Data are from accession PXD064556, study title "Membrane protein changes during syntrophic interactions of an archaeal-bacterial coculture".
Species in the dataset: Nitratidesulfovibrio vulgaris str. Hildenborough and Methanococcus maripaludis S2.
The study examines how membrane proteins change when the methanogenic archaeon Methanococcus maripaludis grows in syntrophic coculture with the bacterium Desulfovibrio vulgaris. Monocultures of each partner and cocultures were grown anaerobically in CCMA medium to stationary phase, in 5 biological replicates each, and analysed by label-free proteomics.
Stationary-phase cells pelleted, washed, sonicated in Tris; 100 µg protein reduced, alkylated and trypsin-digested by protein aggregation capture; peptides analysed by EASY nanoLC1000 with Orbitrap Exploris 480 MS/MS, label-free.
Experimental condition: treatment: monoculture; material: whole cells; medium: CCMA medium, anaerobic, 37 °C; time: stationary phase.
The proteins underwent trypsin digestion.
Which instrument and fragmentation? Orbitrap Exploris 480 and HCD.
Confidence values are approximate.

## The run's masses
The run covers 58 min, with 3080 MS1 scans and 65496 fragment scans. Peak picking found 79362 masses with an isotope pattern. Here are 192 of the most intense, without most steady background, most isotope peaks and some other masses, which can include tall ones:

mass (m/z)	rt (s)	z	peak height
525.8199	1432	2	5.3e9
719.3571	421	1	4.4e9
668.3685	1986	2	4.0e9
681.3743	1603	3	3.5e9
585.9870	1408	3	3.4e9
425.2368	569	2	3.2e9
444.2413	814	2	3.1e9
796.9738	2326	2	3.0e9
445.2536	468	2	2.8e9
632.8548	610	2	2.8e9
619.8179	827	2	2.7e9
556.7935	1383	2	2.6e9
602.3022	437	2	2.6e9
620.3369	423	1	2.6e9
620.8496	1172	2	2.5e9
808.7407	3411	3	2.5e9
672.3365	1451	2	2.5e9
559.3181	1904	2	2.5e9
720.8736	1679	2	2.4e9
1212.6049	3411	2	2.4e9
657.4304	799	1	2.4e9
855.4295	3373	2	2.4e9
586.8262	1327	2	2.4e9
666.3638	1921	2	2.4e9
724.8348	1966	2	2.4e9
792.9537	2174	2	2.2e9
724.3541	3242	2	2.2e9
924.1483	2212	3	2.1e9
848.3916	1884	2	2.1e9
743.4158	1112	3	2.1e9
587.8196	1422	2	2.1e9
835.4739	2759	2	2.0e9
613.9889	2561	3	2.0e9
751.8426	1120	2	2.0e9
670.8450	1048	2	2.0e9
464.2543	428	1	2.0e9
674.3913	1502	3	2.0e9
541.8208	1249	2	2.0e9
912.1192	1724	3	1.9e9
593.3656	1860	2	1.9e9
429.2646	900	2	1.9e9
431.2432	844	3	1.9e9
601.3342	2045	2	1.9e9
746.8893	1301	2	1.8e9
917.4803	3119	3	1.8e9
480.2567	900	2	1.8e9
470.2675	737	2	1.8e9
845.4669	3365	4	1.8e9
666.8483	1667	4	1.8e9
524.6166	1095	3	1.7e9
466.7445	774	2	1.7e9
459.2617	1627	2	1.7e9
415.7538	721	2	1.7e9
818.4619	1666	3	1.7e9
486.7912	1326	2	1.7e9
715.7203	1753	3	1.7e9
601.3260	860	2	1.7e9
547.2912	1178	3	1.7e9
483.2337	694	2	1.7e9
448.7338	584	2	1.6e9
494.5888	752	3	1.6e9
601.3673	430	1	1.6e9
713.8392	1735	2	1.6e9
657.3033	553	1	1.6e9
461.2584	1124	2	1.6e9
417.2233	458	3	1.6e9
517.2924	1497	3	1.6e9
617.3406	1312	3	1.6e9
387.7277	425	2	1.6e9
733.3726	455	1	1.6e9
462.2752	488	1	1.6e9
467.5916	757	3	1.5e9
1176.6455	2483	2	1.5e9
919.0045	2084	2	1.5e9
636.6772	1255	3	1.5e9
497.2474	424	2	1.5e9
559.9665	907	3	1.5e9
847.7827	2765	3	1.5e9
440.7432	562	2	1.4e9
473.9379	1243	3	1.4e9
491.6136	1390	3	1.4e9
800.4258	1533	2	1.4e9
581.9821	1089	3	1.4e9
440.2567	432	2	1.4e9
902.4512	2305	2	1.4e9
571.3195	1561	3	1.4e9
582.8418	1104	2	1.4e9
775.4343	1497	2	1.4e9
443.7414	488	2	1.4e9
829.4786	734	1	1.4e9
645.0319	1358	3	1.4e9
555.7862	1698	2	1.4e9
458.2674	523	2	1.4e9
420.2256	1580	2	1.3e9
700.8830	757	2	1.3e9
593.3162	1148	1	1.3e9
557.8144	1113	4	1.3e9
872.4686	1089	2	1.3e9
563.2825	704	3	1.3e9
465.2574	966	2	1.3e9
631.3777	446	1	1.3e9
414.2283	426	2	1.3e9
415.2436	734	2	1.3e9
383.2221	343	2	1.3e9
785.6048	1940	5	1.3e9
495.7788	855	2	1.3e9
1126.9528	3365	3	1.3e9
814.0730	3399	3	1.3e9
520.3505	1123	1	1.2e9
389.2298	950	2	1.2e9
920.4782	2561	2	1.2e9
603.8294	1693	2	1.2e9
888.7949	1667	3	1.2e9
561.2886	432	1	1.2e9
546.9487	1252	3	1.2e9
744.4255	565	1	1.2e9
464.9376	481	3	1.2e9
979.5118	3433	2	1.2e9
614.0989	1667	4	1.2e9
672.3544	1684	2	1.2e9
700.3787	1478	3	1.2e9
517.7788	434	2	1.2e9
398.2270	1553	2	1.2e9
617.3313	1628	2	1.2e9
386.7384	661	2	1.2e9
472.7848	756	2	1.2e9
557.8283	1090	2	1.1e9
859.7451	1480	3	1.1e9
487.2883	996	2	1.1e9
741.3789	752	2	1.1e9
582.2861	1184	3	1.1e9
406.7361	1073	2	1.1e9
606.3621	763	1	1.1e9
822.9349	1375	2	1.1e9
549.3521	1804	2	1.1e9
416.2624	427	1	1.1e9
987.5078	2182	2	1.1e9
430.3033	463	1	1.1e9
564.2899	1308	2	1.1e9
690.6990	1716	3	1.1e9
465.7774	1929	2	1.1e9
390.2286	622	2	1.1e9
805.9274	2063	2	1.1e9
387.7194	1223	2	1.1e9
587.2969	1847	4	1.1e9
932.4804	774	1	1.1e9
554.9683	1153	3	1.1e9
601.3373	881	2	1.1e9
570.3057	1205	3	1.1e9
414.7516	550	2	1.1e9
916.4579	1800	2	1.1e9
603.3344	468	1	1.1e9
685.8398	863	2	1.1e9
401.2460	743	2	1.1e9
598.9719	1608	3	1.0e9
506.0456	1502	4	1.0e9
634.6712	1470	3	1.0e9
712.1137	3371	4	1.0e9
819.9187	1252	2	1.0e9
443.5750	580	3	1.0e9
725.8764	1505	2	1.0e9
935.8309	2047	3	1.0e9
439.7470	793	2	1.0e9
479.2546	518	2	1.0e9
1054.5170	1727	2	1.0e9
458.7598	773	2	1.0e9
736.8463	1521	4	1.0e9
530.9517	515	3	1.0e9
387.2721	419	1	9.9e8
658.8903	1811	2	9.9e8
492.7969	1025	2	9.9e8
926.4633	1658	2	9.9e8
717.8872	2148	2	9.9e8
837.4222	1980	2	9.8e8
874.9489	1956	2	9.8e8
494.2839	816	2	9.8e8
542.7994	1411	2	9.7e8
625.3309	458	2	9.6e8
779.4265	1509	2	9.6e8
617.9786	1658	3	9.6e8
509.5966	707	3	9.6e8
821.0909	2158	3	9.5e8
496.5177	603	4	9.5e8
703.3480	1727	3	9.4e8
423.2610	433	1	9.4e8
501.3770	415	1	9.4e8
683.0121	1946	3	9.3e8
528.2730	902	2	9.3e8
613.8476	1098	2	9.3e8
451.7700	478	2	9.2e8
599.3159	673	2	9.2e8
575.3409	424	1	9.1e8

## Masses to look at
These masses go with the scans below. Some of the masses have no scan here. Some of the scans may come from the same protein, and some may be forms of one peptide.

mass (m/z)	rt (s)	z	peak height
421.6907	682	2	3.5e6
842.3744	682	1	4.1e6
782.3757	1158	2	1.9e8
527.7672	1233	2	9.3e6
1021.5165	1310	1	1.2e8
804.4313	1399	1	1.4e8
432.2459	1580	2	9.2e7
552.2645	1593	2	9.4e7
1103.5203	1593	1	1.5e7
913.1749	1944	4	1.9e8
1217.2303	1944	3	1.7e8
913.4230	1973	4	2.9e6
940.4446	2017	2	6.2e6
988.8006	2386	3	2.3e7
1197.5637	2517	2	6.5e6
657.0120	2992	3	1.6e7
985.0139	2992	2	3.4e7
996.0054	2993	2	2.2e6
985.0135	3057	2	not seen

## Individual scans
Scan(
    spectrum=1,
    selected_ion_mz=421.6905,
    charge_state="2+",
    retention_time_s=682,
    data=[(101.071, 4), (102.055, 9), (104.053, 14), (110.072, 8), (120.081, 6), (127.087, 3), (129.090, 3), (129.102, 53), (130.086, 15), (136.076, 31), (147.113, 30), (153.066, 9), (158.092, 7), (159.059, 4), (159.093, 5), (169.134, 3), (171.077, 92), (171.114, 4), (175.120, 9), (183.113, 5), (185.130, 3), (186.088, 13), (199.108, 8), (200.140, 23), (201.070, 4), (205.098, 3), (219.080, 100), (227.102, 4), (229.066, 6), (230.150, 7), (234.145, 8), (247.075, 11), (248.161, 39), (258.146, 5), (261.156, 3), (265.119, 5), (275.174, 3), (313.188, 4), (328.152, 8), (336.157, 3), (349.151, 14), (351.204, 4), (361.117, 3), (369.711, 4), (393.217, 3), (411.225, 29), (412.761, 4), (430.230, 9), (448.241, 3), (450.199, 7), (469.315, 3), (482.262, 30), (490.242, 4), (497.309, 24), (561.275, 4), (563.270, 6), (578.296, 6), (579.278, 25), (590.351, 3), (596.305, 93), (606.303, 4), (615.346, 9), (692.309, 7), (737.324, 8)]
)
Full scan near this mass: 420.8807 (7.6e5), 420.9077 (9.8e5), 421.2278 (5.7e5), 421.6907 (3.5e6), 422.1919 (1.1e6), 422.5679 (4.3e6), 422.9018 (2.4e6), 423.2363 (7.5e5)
Top candidate: DMNAYTK (confidence 0.99)
Marked peaks:
* 147.113 = y1
* 248.161 = y2
* 411.225 = y3
* 482.262 = y4
* 596.305 = y5
* 247.075 = b2
* 361.117 = b3
* 129.102 = y1-H2O
* 130.086 = y1-NH3
* 230.150 = y2-H2O
* 393.217 = y3-H2O
* 578.296 = y5-H2O
* 579.278 = y5-NH3
* 229.066 = b2-H2O
* 219.080 = a2
* 158.092 = int. NA-CO
* 186.088 = int. NA
* 265.119 = int. YT
* 336.157 = int. AYT
* 349.151 = int. NAY
* 450.199 = int. NAYT
* 104.053 = immonium M
* 136.076 = immonium Y

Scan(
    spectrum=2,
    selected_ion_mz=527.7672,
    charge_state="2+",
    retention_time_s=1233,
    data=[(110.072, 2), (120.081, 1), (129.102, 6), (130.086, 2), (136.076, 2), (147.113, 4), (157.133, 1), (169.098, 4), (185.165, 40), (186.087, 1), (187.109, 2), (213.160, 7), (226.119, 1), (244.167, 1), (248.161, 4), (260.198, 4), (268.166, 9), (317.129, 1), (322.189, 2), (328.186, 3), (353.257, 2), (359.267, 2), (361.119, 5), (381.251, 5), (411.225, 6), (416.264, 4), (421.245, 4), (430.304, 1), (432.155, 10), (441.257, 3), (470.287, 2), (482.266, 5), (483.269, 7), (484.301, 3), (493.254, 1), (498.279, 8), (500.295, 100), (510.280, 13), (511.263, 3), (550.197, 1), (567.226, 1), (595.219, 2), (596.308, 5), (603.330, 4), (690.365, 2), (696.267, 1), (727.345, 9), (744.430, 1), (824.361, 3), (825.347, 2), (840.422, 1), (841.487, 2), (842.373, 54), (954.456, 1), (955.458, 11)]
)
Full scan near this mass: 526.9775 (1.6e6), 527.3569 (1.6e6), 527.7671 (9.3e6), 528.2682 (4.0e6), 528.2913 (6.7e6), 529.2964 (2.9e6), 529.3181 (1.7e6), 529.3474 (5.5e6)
Relative to scan 1, the neutral mass is about 212.15 Da heavier. Recurring here: that scan's y1, y2, y3, y4 and y5.
Top candidate: VIDMNAYTK (confidence 0.99)
Marked peaks:
* 147.113 = y1
* 248.161 = y2
* 411.225 = y3
* 482.266 = y4
* 596.308 = y5
* 727.345 = y6
* 842.373 = y7
* 955.458 = y8
* 213.160 = b2
* 328.186 = b3
* 129.102 = y1-H2O
* 130.086 = y1-NH3
* 824.361 = y7-H2O
* 825.347 = y7-NH3
* 185.165 = a2
* 186.087 = int. NA
* 317.129 = int. MNA
* 361.119 = int. DMN
* 432.155 = int. DMNA
* 136.076 = immonium Y

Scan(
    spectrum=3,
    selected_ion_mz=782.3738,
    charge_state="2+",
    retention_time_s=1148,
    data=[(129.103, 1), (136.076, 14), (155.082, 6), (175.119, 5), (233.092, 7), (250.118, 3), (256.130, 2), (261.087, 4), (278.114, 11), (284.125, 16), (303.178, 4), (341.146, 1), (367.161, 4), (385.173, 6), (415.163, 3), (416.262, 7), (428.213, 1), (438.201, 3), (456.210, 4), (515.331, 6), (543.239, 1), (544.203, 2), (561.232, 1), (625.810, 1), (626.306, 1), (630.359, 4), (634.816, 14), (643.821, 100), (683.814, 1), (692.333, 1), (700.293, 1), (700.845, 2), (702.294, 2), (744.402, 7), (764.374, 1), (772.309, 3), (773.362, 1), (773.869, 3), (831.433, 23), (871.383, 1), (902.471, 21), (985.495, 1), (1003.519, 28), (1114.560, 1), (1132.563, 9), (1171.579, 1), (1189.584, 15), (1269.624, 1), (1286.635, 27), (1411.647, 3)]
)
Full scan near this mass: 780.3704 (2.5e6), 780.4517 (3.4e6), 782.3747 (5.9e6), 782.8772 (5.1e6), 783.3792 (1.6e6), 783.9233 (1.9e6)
Top candidate: YNPGETASNDVLQR (confidence 0.99)
Marked peaks:
* 175.119 = y1
* 303.178 = y2
* 416.262 = y3
* 515.331 = y4
* 630.359 = y5
* 744.402 = y6
* 831.433 = y7
* 902.471 = y8
* 1003.519 = y9
* 1132.563 = y10
* 1189.584 = y11
* 1286.635 = y12
* 643.821 = y12(2+)
* 700.845 = y13(2+)
* 278.114 = b2
* 561.232 = b5
* 1114.560 = y10-H2O
* 1171.579 = y11-H2O
* 634.816 = y12-H2O(2+)
* 692.333 = y13-NH3(2+)
* 261.087 = b2-NH3
* 415.163 = b4-NH3
* 544.203 = b5-NH3
* 250.118 = a2
* 773.869 = p-NH3(2+)
* 155.082 = int. PG
* 284.125 = int. PGE
* 385.173 = int. PGET
* 456.210 = int. PGETA
* 543.239 = int. PGETAS
* 136.076 = immonium Y

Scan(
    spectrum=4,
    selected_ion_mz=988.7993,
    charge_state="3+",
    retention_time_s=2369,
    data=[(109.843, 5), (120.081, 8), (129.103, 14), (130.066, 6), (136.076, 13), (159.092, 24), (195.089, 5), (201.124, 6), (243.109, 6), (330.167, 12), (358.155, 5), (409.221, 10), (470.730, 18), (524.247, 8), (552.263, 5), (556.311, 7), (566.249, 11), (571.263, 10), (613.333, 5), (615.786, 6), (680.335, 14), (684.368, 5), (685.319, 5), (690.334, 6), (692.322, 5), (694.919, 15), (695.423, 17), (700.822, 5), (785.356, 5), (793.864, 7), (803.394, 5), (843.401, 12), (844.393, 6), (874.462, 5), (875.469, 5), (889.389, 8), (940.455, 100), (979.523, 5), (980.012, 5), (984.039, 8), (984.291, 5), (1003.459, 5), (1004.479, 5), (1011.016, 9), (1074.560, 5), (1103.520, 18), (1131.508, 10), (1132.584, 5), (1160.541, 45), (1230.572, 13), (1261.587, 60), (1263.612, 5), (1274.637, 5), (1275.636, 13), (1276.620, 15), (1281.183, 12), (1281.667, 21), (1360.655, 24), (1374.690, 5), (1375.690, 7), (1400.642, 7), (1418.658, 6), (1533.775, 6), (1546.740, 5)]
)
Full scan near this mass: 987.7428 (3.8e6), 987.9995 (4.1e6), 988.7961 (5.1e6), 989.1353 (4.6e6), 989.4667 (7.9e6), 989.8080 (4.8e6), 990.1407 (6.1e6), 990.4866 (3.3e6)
Top candidate: GHYNVNGFNQVSTWVTGYPYGVDFSR (confidence 0.99)
Marked peaks:
* 409.221 = y3
* 524.247 = y4
* 680.335 = y6
* 843.401 = y7
* 940.455 = y8
* 470.730 = y8(2+)
* 1103.520 = y9
* 552.263 = y9(2+)
* 1160.541 = y10
* 1261.587 = y11
* 1360.655 = y12
* 1546.740 = y13
* 195.089 = b2
* 358.155 = b3
* 571.263 = b5
* 889.389 = b8
* 1131.508 = b10
* 566.249 = b10(2+)
* 1230.572 = b11
* 615.786 = b11(2+)
* 1418.658 = b13
* 1400.642 = b13-H2O
* 700.822 = b13-H2O(2+)
* 793.864 = b14-H2O(2+)
* 201.124 = int. VT
* 243.109 = int. NQ
* 120.081 = immonium F
* 136.076 = immonium Y
* 159.092 = immonium W

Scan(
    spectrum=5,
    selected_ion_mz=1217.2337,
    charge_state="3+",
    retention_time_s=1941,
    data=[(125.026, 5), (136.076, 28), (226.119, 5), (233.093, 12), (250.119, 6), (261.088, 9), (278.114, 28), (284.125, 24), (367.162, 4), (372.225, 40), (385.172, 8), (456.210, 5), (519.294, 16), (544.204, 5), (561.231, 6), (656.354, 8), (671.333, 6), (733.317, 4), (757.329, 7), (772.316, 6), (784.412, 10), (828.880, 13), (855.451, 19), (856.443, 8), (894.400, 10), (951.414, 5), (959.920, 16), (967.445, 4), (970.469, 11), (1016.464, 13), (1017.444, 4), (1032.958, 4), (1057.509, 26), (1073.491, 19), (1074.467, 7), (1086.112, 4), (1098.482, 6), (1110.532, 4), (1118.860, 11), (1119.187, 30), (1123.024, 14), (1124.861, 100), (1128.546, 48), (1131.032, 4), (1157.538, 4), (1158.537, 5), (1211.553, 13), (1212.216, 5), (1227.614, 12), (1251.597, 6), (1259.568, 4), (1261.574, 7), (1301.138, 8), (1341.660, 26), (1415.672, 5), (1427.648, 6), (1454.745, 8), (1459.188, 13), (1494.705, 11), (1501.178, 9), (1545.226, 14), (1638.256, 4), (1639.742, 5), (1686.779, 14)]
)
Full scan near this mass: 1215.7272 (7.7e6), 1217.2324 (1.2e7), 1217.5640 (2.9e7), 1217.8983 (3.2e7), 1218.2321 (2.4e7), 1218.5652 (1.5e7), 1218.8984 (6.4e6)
Relative to scan 3, the neutral mass is about 2085.95 Da heavier. Recurring here: scan 3's b2 and b5. Shifted by that mass, divided by the ion's charge: scan 3's y12(2+) to 1686.779 (y32(2+) here).
Top candidate: YNPGETASNDVLQRGDTDMMINVASDAGAHFPQK (confidence 0.99)
Marked peaks:
* 372.225 = y3
* 519.294 = y4
* 656.354 = y5
* 784.412 = y7
* 855.451 = y8
* 970.469 = y9
* 1057.509 = y10
* 1128.546 = y11
* 1227.614 = y12
* 1341.660 = y13
* 671.333 = y13(2+)
* 1454.745 = y14
* 1131.032 = y21(2+)
* 1251.597 = y23(2+)
* 1301.138 = y24(2+)
* 1415.672 = y26(2+)
* 1459.188 = y27(2+)
* 1494.705 = y28(2+)
* 1545.226 = y29(2+)
* 1638.256 = y31(2+)
* 1686.779 = y32(2+)
* 1124.861 = y32(3+)
* 278.114 = b2
* 561.231 = b5
* 733.317 = b7
* 1261.574 = b12
* 1032.958 = b19(2+)
* 1098.482 = b20(2+)
* 1639.742 = b31(2+)
* 1110.532 = y11-H2O
* 261.088 = b2-NH3
* 544.204 = b5-NH3
* 250.119 = a2
* 1211.553 = p-NH3(3+)
* 226.119 = int. PQ
* 284.125 = int. PGE
* 385.172 = int. PGET
* 456.210 = int. PGETA
* 136.076 = immonium Y

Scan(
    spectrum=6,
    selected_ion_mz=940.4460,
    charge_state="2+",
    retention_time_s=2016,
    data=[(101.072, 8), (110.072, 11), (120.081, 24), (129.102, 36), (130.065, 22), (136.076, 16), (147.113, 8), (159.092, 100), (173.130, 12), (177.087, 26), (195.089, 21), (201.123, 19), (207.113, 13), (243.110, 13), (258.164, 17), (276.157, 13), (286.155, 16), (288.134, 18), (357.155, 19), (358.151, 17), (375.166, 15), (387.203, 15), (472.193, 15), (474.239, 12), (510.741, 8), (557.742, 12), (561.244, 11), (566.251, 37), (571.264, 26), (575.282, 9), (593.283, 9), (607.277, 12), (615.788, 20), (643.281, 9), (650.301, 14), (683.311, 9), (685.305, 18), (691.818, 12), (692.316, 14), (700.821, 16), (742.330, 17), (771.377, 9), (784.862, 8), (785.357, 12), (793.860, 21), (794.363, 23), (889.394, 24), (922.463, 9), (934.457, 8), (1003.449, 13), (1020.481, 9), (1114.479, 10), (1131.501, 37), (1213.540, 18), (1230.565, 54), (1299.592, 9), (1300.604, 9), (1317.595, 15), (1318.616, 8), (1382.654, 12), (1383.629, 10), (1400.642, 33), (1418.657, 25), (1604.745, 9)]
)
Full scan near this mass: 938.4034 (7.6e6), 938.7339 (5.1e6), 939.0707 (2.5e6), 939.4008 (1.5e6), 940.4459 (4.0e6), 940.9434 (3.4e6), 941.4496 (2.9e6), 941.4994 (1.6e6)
Against scan 4, the neutral mass is about 1084.50 Da lighter. Recurring here: scan 4's b3, b5, b8, b10, b10(2+), b11, b11(2+) and b13. Shifted by that mass: that scan's y11 to 177.087 (y2 here), y12 to 276.157 (y3 here).
Top candidate: GHYNVNGFNQVSTWVTG (confidence 0.99)
Marked peaks:
* 177.087 = y2
* 276.157 = y3
* 195.089 = b2
* 358.151 = b3
* 472.193 = b4
* 571.264 = b5
* 685.305 = b6
* 742.330 = b7
* 889.394 = b8
* 1003.449 = b9
* 1131.501 = b10
* 566.251 = b10(2+)
* 1230.565 = b11
* 615.788 = b11(2+)
* 1317.595 = b12
* 1418.657 = b13
* 1604.745 = b14
* 1114.479 = b10-NH3
* 557.742 = b10-NH3(2+)
* 1213.540 = b11-NH3
* 607.277 = b11-NH3(2+)
* 1299.592 = b12-H2O
* 650.301 = b12-H2O(2+)
* 1400.642 = b13-H2O
* 700.821 = b13-H2O(2+)
* 793.860 = b14-H2O(2+)
* 794.363 = b14-NH3(2+)
* 173.130 = int. VT-CO
* 201.123 = int. VT
* 243.110 = int. NQ
* 286.155 = int. WV
* 288.134 = int. TW
* 357.155 = int. STW-H2O
* 375.166 = int. STW
* 387.203 = int. TWV
* 474.239 = int. VSTW
* 101.072 = immonium Q
* 110.072 = immonium H
* 120.081 = immonium F
* 136.076 = immonium Y
* 159.092 = immonium W
* 1300.604 = b12-H2O 13C

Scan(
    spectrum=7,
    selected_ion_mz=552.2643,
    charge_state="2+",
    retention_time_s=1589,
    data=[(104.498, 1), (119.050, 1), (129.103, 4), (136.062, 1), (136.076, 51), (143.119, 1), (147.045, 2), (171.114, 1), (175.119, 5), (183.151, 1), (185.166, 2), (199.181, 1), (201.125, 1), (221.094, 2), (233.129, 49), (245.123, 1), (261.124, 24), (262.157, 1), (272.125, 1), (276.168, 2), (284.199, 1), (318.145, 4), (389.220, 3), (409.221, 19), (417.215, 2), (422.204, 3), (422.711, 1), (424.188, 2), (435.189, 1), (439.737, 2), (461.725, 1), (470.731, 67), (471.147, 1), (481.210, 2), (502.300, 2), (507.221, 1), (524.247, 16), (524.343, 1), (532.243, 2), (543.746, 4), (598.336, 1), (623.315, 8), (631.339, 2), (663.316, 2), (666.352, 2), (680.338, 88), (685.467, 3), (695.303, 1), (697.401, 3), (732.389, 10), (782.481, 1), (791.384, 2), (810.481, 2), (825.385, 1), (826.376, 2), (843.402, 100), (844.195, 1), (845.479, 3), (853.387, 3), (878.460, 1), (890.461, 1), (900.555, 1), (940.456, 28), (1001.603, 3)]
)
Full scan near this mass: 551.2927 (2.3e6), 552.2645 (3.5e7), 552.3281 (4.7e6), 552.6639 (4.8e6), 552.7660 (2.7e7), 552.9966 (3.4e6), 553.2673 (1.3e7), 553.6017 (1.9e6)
Against scan 4, the neutral mass is about 1860.86 Da lighter. Shared peaks include scan 4's y3, y4, y6, y7, y8 and y8(2+).
Top candidate: YPYGVDFSR (confidence 0.99)
Marked peaks:
* 175.119 = y1
* 409.221 = y3
* 524.247 = y4
* 623.315 = y5
* 680.338 = y6
* 843.402 = y7
* 422.204 = y7(2+)
* 940.456 = y8
* 470.731 = y8(2+)
* 261.124 = b2
* 424.188 = b3
* 481.210 = b4
* 695.303 = b6
* 245.123 = y2-NH3
* 507.221 = y4-NH3
* 663.316 = y6-NH3
* 825.385 = y7-H2O
* 826.376 = y7-NH3
* 461.725 = y8-H2O(2+)
* 233.129 = a2
* 543.746 = p-NH3(2+)
* 221.094 = int. YG
* 272.125 = int. GVD
* 318.145 = int. PYG
* 417.215 = int. PYGV
* 435.189 = int. YGVD
* 532.243 = int. PYGVD
* 136.076 = immonium Y

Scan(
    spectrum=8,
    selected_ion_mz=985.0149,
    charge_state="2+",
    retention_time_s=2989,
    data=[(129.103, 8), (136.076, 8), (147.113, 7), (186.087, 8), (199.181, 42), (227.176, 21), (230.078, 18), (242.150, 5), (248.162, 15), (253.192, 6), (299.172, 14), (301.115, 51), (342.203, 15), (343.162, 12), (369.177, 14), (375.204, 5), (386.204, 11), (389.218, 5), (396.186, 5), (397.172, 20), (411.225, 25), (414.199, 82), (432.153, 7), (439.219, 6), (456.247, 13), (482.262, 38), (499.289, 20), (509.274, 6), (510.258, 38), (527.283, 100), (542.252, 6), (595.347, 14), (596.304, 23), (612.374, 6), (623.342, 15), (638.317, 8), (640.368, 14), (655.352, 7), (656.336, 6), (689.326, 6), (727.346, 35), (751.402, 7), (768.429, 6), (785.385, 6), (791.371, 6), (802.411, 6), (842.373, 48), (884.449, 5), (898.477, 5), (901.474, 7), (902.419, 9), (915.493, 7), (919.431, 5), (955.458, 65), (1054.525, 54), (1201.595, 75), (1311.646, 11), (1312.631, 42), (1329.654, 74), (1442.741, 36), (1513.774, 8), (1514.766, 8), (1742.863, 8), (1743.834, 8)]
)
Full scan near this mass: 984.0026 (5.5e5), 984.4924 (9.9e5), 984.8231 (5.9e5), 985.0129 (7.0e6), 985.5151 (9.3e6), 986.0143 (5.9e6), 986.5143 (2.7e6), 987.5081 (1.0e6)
Relative to scan 2, the neutral mass is about 914.50 Da heavier. Recurring here: scan 2's y1, y2, y3, y4, y5, y6, y7 and y8.
Top candidate: IIDNAIQFVIDMNAYTK (confidence 0.99)
Marked peaks:
* 147.113 = y1
* 248.162 = y2
* 411.225 = y3
* 482.262 = y4
* 596.304 = y5
* 727.346 = y6
* 842.373 = y7
* 955.458 = y8
* 1054.525 = y9
* 1201.595 = y10
* 1329.654 = y11
* 1442.741 = y12
* 1513.774 = y13
* 227.176 = b2
* 342.203 = b3
* 456.247 = b4
* 527.283 = b5
* 640.368 = b6
* 768.429 = b7
* 915.493 = b8
* 129.103 = y1-H2O
* 1311.646 = y11-H2O
* 1312.631 = y11-NH3
* 439.219 = b4-NH3
* 509.274 = b5-H2O
* 510.258 = b5-NH3
* 623.342 = b6-NH3
* 751.402 = b7-NH3
* 898.477 = b8-NH3
* 199.181 = a2
* 499.289 = a5
* 612.374 = a6
* 186.087 = int. NA
* 230.078 = int. DN
* 242.150 = int. IQ
* 299.172 = int. NAI
* 301.115 = int. DNA
* 343.162 = int. IDN
* 375.204 = int. QFV
* 389.218 = int. IQF
* 414.199 = int. IDNA
* 432.153 = int. DMNA
* 136.076 = immonium Y
* 1514.766 = y13 13C

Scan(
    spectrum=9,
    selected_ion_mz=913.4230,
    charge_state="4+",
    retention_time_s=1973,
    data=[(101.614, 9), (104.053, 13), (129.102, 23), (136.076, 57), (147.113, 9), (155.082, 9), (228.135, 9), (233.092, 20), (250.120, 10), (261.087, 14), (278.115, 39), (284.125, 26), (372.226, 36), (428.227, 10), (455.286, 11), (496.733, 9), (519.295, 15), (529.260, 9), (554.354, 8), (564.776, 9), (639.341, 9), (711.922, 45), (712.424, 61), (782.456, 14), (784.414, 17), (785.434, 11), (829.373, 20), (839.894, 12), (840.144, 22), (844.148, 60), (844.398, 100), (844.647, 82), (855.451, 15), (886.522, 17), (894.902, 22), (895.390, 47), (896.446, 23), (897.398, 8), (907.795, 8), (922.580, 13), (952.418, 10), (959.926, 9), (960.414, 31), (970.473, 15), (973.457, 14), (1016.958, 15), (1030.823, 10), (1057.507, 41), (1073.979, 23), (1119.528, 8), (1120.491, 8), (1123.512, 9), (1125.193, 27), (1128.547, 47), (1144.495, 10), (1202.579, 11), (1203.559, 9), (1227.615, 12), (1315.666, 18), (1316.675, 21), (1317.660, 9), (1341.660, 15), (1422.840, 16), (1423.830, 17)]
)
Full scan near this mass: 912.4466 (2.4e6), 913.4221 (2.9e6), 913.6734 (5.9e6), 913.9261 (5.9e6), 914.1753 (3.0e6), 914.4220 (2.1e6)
Top candidate: YNPGETASNDVLQRGDTDMMINVASDAGAHFPQK selected as M+1 (confidence 0.35) / YNPGETASN(deam)DVLQRGDTDMMINVASDAGAHFPQK (confidence 0.30) / YNPGETASNDVLQ(deam)RGDTDMMINVASDAGAHFPQK (confidence 0.15) / other (confidence 0.20)
Marked peaks (top candidate):
* 147.113 = y1
* 372.226 = y3
* 519.295 = y4
* 784.414 = y7
* 855.451 = y8
* 428.227 = y8(2+)
* 970.473 = y9
* 1057.507 = y10
* 529.260 = y10(2+)
* 1128.547 = y11
* 564.776 = y11(2+)
* 1227.615 = y12
* 1341.660 = y13
* 278.115 = b2
* 129.102 = y1-H2O
* 261.087 = b2-NH3
* 250.120 = a2
* 284.125 = int. PGE
* 104.053 = immonium M
* 136.076 = immonium Y

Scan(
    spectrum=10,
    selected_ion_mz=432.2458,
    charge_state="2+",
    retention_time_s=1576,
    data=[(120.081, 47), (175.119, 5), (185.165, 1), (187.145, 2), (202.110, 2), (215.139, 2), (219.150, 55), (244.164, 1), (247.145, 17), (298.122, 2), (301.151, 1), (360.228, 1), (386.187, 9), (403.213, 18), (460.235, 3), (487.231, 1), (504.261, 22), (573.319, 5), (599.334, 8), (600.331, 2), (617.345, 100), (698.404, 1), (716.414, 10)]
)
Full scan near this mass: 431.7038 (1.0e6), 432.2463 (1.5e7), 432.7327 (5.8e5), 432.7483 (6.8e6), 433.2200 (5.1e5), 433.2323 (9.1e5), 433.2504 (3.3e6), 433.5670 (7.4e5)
Top candidate: FVLTPMR (confidence 0.99)
Marked peaks:
* 175.119 = y1
* 403.213 = y3
* 504.261 = y4
* 617.345 = y5
* 716.414 = y6
* 247.145 = b2
* 360.228 = b3
* 386.187 = y3-NH3
* 487.231 = y4-NH3
* 599.334 = y5-H2O
* 698.404 = y6-H2O
* 219.150 = a2
* 187.145 = int. LT-CO
* 215.139 = int. LT
* 120.081 = immonium F

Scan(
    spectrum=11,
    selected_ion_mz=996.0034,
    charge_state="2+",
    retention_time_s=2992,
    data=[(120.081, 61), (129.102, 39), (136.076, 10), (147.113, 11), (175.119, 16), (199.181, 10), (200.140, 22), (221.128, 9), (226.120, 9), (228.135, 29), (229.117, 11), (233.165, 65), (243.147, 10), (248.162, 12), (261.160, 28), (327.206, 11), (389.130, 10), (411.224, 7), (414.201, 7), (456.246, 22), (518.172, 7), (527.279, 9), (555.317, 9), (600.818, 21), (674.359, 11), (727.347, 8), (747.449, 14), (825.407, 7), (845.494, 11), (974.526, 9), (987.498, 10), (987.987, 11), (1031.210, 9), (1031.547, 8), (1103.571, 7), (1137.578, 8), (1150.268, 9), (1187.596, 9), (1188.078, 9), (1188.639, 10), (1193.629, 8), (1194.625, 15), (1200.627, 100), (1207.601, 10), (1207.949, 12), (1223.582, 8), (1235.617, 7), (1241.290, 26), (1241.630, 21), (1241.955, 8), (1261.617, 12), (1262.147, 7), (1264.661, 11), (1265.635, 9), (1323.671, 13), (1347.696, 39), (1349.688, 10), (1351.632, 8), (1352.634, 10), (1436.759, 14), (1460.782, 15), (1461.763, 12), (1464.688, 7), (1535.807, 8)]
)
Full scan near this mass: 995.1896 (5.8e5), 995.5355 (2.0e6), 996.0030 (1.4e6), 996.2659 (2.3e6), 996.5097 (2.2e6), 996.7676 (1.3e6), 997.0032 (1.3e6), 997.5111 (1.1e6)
Relative to scan 8, this peptide measures about 21.98 Da heavier. Shared peaks include scan 8's b4, b5, y1, y2, y3 and y6. Moved by the same mass: scan 8's y10 to 1223.582, y11 to 1351.632.
Top candidate: IIDNAIQFVIDMNAYTK plus a sodium ion in place of a proton (+21.982 Da), site not determined (confidence 0.75) / other (confidence 0.25)
Marked peaks:
* 147.113 = y1
* 248.162 = y2
* 411.224 = y3
* 727.347 = y6
* 1223.582 = y10
* 1351.632 = y11
* 825.407 = y14(2+)
* 456.246 = b4
* 527.279 = b5
* 1264.661 = b11
* 129.102 = y1-H2O
* 199.181 = a2
* 987.498 = p-NH3(2+)
* 414.201 = int. IDNA
* 120.081 = immonium F
* 136.076 = immonium Y
* 1352.634 = y11 13C

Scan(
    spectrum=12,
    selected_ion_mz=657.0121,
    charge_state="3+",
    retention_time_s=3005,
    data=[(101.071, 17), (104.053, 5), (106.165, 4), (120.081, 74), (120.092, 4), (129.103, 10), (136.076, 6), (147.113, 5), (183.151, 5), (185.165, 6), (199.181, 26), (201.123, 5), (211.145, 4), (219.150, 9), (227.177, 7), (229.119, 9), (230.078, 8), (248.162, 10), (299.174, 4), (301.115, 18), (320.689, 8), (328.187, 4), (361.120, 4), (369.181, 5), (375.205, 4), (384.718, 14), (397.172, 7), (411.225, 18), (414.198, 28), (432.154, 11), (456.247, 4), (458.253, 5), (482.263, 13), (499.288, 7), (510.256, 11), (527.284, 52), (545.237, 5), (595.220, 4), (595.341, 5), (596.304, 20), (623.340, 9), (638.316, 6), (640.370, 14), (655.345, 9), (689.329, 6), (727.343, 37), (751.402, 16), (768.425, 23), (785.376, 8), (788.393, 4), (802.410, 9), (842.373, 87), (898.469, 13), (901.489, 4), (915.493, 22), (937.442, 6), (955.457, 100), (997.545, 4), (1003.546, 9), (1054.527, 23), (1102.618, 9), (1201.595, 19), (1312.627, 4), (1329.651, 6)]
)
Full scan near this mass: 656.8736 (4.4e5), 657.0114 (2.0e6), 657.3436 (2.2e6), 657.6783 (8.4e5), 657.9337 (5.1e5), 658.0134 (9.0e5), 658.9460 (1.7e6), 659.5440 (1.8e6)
The same neutral mass as scan 8, at another charge and at about the same time. Shared peaks include scan 8's y4, y5, y6, y7, y8, y9, y10 and y11.
Top candidate: IIDNAIQFVIDMNAYTK (confidence 0.99)
Marked peaks:
* 147.113 = y1
* 248.162 = y2
* 411.225 = y3
* 482.263 = y4
* 596.304 = y5
* 727.343 = y6
* 842.373 = y7
* 955.457 = y8
* 1054.527 = y9
* 1201.595 = y10
* 1329.651 = y11
* 227.177 = b2
* 456.247 = b4
* 527.284 = b5
* 640.370 = b6
* 768.425 = b7
* 915.493 = b8
* 129.103 = y1-H2O
* 937.442 = y8-H2O
* 1312.627 = y11-NH3
* 510.256 = b5-NH3
* 623.340 = b6-NH3
* 751.402 = b7-NH3
* 898.469 = b8-NH3
* 997.545 = b9-NH3
* 199.181 = a2
* 499.288 = a5
* 201.123 = int. ID-CO
* 229.119 = int. ID
* 230.078 = int. DN
* 299.174 = int. NAI
* 301.115 = int. DNA
* 328.187 = int. VID
* 361.120 = int. DMN
* 375.205 = int. QFV
* 414.198 = int. IDNA
* 432.154 = int. DMNA
* 101.071 = immonium Q
* 104.053 = immonium M
* 120.081 = immonium F
* 136.076 = immonium Y

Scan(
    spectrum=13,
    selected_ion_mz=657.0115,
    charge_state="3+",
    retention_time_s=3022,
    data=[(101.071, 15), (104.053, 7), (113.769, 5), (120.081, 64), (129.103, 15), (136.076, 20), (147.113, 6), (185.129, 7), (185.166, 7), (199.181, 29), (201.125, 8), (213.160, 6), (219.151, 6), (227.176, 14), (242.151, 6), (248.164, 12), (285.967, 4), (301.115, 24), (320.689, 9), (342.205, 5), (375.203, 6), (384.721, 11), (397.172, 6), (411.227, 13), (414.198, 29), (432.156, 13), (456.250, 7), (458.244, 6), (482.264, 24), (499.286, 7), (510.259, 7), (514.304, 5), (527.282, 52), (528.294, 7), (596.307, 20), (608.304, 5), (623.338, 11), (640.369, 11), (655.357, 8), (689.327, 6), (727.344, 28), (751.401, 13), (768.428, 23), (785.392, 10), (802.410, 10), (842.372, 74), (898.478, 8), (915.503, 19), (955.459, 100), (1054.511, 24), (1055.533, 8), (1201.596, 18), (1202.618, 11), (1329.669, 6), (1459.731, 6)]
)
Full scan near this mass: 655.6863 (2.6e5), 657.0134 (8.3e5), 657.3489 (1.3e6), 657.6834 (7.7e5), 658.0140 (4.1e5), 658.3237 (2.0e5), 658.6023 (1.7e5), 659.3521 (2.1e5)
Same precursor as scan 12 and at about the same time. Recurring here: that scan's y4, y5, y6, y7, y8, y9, y10 and y11.
Top candidate: IIDNAIQFVIDMNAYTK (confidence 0.99)
Marked peaks:
* 147.113 = y1
* 248.164 = y2
* 411.227 = y3
* 482.264 = y4
* 596.307 = y5
* 727.344 = y6
* 842.372 = y7
* 955.459 = y8
* 1054.511 = y9
* 1201.596 = y10
* 1329.669 = y11
* 227.176 = b2
* 342.205 = b3
* 456.250 = b4
* 527.282 = b5
* 640.369 = b6
* 768.428 = b7
* 915.503 = b8
* 129.103 = y1-H2O
* 510.259 = b5-NH3
* 623.338 = b6-NH3
* 751.401 = b7-NH3
* 898.478 = b8-NH3
* 199.181 = a2
* 499.286 = a5
* 185.129 = int. AI
* 185.166 = int. VI-CO
* 213.160 = int. VI
* 242.151 = int. IQ
* 301.115 = int. DNA
* 375.203 = int. QFV
* 414.198 = int. IDNA
* 432.156 = int. DMNA
* 101.071 = immonium Q
* 104.053 = immonium M
* 120.081 = immonium F
* 136.076 = immonium Y

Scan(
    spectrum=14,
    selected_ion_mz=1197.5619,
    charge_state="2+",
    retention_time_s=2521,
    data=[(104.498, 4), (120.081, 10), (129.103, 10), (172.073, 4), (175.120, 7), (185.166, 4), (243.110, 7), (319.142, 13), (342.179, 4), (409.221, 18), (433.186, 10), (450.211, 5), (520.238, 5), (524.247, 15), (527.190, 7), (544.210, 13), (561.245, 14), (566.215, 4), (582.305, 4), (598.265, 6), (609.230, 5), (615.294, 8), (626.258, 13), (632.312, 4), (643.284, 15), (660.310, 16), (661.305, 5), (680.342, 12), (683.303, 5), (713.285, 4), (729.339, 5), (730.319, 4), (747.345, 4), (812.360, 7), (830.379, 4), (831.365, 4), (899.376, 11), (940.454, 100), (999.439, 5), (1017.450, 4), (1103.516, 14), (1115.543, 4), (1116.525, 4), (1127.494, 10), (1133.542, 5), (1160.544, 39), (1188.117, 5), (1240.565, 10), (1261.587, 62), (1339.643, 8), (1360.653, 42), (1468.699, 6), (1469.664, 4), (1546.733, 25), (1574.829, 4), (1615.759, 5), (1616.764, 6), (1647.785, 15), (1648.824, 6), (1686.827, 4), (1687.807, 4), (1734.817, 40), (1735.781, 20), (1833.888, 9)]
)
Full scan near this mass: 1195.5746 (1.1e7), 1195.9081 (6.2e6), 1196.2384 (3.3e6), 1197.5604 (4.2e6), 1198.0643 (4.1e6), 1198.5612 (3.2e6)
Against scan 4, the neutral mass is about 570.27 Da lighter. Shared peaks include that scan's y4, y6, y8, y9, y10, y11, y12 and y13. Shifted by that mass: scan 4's b10 to 561.245 (b5 here), b11 to 660.310 (b6 here).
Top candidate: NGFNQVSTWVTGYPYGVDFSR (confidence 0.99)
Marked peaks:
* 175.120 = y1
* 409.221 = y3
* 524.247 = y4
* 680.342 = y6
* 940.454 = y8
* 1103.516 = y9
* 1160.544 = y10
* 1261.587 = y11
* 1360.653 = y12
* 1546.733 = y13
* 1647.785 = y14
* 1734.817 = y15
* 1833.888 = y16
* 172.073 = b2
* 319.142 = b3
* 433.186 = b4
* 561.245 = b5
* 660.310 = b6
* 747.345 = b7
* 1133.542 = b10
* 544.210 = b5-NH3
* 643.284 = b6-NH3
* 729.339 = b7-H2O
* 730.319 = b7-NH3
* 830.379 = b8-H2O
* 831.365 = b8-NH3
* 1017.450 = b9-NH3
* 1115.543 = b10-H2O
* 1116.525 = b10-NH3
* 243.110 = int. NQ
* 342.179 = int. NQV
* 120.081 = immonium F

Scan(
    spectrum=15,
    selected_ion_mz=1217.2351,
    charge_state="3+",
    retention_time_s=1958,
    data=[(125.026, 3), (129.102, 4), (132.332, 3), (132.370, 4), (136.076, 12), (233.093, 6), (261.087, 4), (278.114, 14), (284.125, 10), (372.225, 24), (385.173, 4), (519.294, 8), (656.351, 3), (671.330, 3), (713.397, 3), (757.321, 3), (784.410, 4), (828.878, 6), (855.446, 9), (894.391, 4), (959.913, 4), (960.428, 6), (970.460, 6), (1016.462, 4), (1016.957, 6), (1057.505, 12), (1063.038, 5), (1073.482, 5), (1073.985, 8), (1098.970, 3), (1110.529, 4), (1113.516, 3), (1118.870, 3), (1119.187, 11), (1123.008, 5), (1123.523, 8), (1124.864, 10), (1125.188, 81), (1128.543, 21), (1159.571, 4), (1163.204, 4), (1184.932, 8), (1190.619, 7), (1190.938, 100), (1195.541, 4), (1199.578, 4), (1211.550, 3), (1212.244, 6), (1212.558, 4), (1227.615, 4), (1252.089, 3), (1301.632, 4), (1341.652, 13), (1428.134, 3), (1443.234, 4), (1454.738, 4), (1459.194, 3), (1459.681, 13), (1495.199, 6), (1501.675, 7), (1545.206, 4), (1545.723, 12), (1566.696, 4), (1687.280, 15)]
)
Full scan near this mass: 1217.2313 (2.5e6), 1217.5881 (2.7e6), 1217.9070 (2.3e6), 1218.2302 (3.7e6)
Same precursor as scan 5 and at about the same time. The peaks in common include that scan's y11, y12, y13, y13(2+), y14, y27(2+), y29(2+) and y32(3+).
Top candidate: YNPGETASNDVLQRGDTDMMINVASDAGAHFPQK (confidence 0.90)
Marked peaks:
* 372.225 = y3
* 519.294 = y4
* 656.351 = y5
* 784.410 = y7
* 855.446 = y8
* 1057.505 = y10
* 1128.543 = y11
* 1227.615 = y12
* 1341.652 = y13
* 671.330 = y13(2+)
* 1454.738 = y14
* 1459.194 = y27(2+)
* 1545.206 = y29(2+)
* 1124.864 = y32(3+)
* 278.114 = b2
* 1545.723 = b14
* 129.102 = y1-H2O
* 1110.529 = y11-H2O
* 261.087 = b2-NH3
* 1211.550 = p-NH3(3+)
* 284.125 = int. PGE
* 385.173 = int. PGET
* 136.076 = immonium Y

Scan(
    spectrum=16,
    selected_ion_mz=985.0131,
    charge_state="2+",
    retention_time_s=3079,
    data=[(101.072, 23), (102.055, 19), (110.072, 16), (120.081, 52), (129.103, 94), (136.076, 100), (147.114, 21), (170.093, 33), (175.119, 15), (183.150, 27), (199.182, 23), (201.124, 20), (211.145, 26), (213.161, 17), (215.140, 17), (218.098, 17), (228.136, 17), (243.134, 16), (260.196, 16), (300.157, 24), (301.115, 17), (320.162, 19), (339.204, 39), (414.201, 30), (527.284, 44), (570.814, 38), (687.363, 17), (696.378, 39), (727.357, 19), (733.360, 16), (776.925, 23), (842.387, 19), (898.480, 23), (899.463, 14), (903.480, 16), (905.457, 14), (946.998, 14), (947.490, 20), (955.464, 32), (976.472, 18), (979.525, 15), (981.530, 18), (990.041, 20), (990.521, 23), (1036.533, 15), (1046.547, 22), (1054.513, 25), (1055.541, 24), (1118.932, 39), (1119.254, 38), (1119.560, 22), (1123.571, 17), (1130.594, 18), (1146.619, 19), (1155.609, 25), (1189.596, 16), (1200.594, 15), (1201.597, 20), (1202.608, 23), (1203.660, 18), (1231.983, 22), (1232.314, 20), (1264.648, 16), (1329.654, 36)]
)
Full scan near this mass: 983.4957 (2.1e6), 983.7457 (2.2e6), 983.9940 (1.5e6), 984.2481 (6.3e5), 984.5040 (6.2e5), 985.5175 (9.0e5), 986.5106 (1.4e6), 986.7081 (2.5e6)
The same neutral mass as scan 13, at another charge. Shared peaks include scan 13's b5, y1, y6, y7, y8, y9, y10 and y11.
Top candidate: IIDNAIQFVIDMNAYTK (confidence 0.99)
Marked peaks:
* 147.114 = y1
* 727.357 = y6
* 842.387 = y7
* 955.464 = y8
* 1054.513 = y9
* 1201.597 = y10
* 1329.654 = y11
* 527.284 = b5
* 129.103 = y1-H2O
* 1036.533 = y9-H2O
* 898.480 = b8-NH3
* 199.182 = a2
* 301.115 = int. DNA
* 414.201 = int. IDNA
* 101.072 = immonium Q
* 120.081 = immonium F
* 136.076 = immonium Y
* 1202.608 = y10 13C

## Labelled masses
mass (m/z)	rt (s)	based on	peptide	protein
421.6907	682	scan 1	DMNAYTK	fwdB
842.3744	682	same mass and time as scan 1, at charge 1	DMNAYTK	fwdB
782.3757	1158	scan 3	YNPGETASNDVLQR	fwdB
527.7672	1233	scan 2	VIDMNAYTK	fwdB
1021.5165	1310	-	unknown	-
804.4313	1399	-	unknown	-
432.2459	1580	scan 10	FVLTPMR	fwdB
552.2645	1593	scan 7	YPYGVDFSR	fwdB
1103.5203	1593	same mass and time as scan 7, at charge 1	YPYGVDFSR	fwdB
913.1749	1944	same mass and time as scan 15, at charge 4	YNPGETASNDVLQRGDTDMMINVASDAGAHFPQK	fwdB
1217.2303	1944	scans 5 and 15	YNPGETASNDVLQRGDTDMMINVASDAGAHFPQK	fwdB
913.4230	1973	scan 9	YNPGETASNDVLQRGDTDMMINVASDAGAHFPQK selected as M+1 (only a guess)	fwdB, if the peptide is right
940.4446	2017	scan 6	GHYNVNGFNQVSTWVTG	fwdB
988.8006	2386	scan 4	GHYNVNGFNQVSTWVTGYPYGVDFSR	fwdB
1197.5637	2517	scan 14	NGFNQVSTWVTGYPYGVDFSR	fwdB
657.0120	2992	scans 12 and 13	IIDNAIQFVIDMNAYTK	fwdB
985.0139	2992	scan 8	IIDNAIQFVIDMNAYTK	fwdB
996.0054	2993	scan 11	IIDNAIQFVIDMNAYTK + a sodium ion in place of a proton (+21.982 Da) (site open) (uncertain)	fwdB, if the peptide is right
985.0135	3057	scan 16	IIDNAIQFVIDMNAYTK	fwdB

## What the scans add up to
- Scans 1, 2, 3, 4, 5, 6, 7, 8, 10, 12, 13, 14, 15 and 16: 10 peptides of Tungsten-containing formylmethanofuran dehydrogenase 2 subunit B (fwdB, Q6LWL8). These scans cover residues 268-317 and 322-355 of its 434 residues. Scans 9 and 11 may belong here too.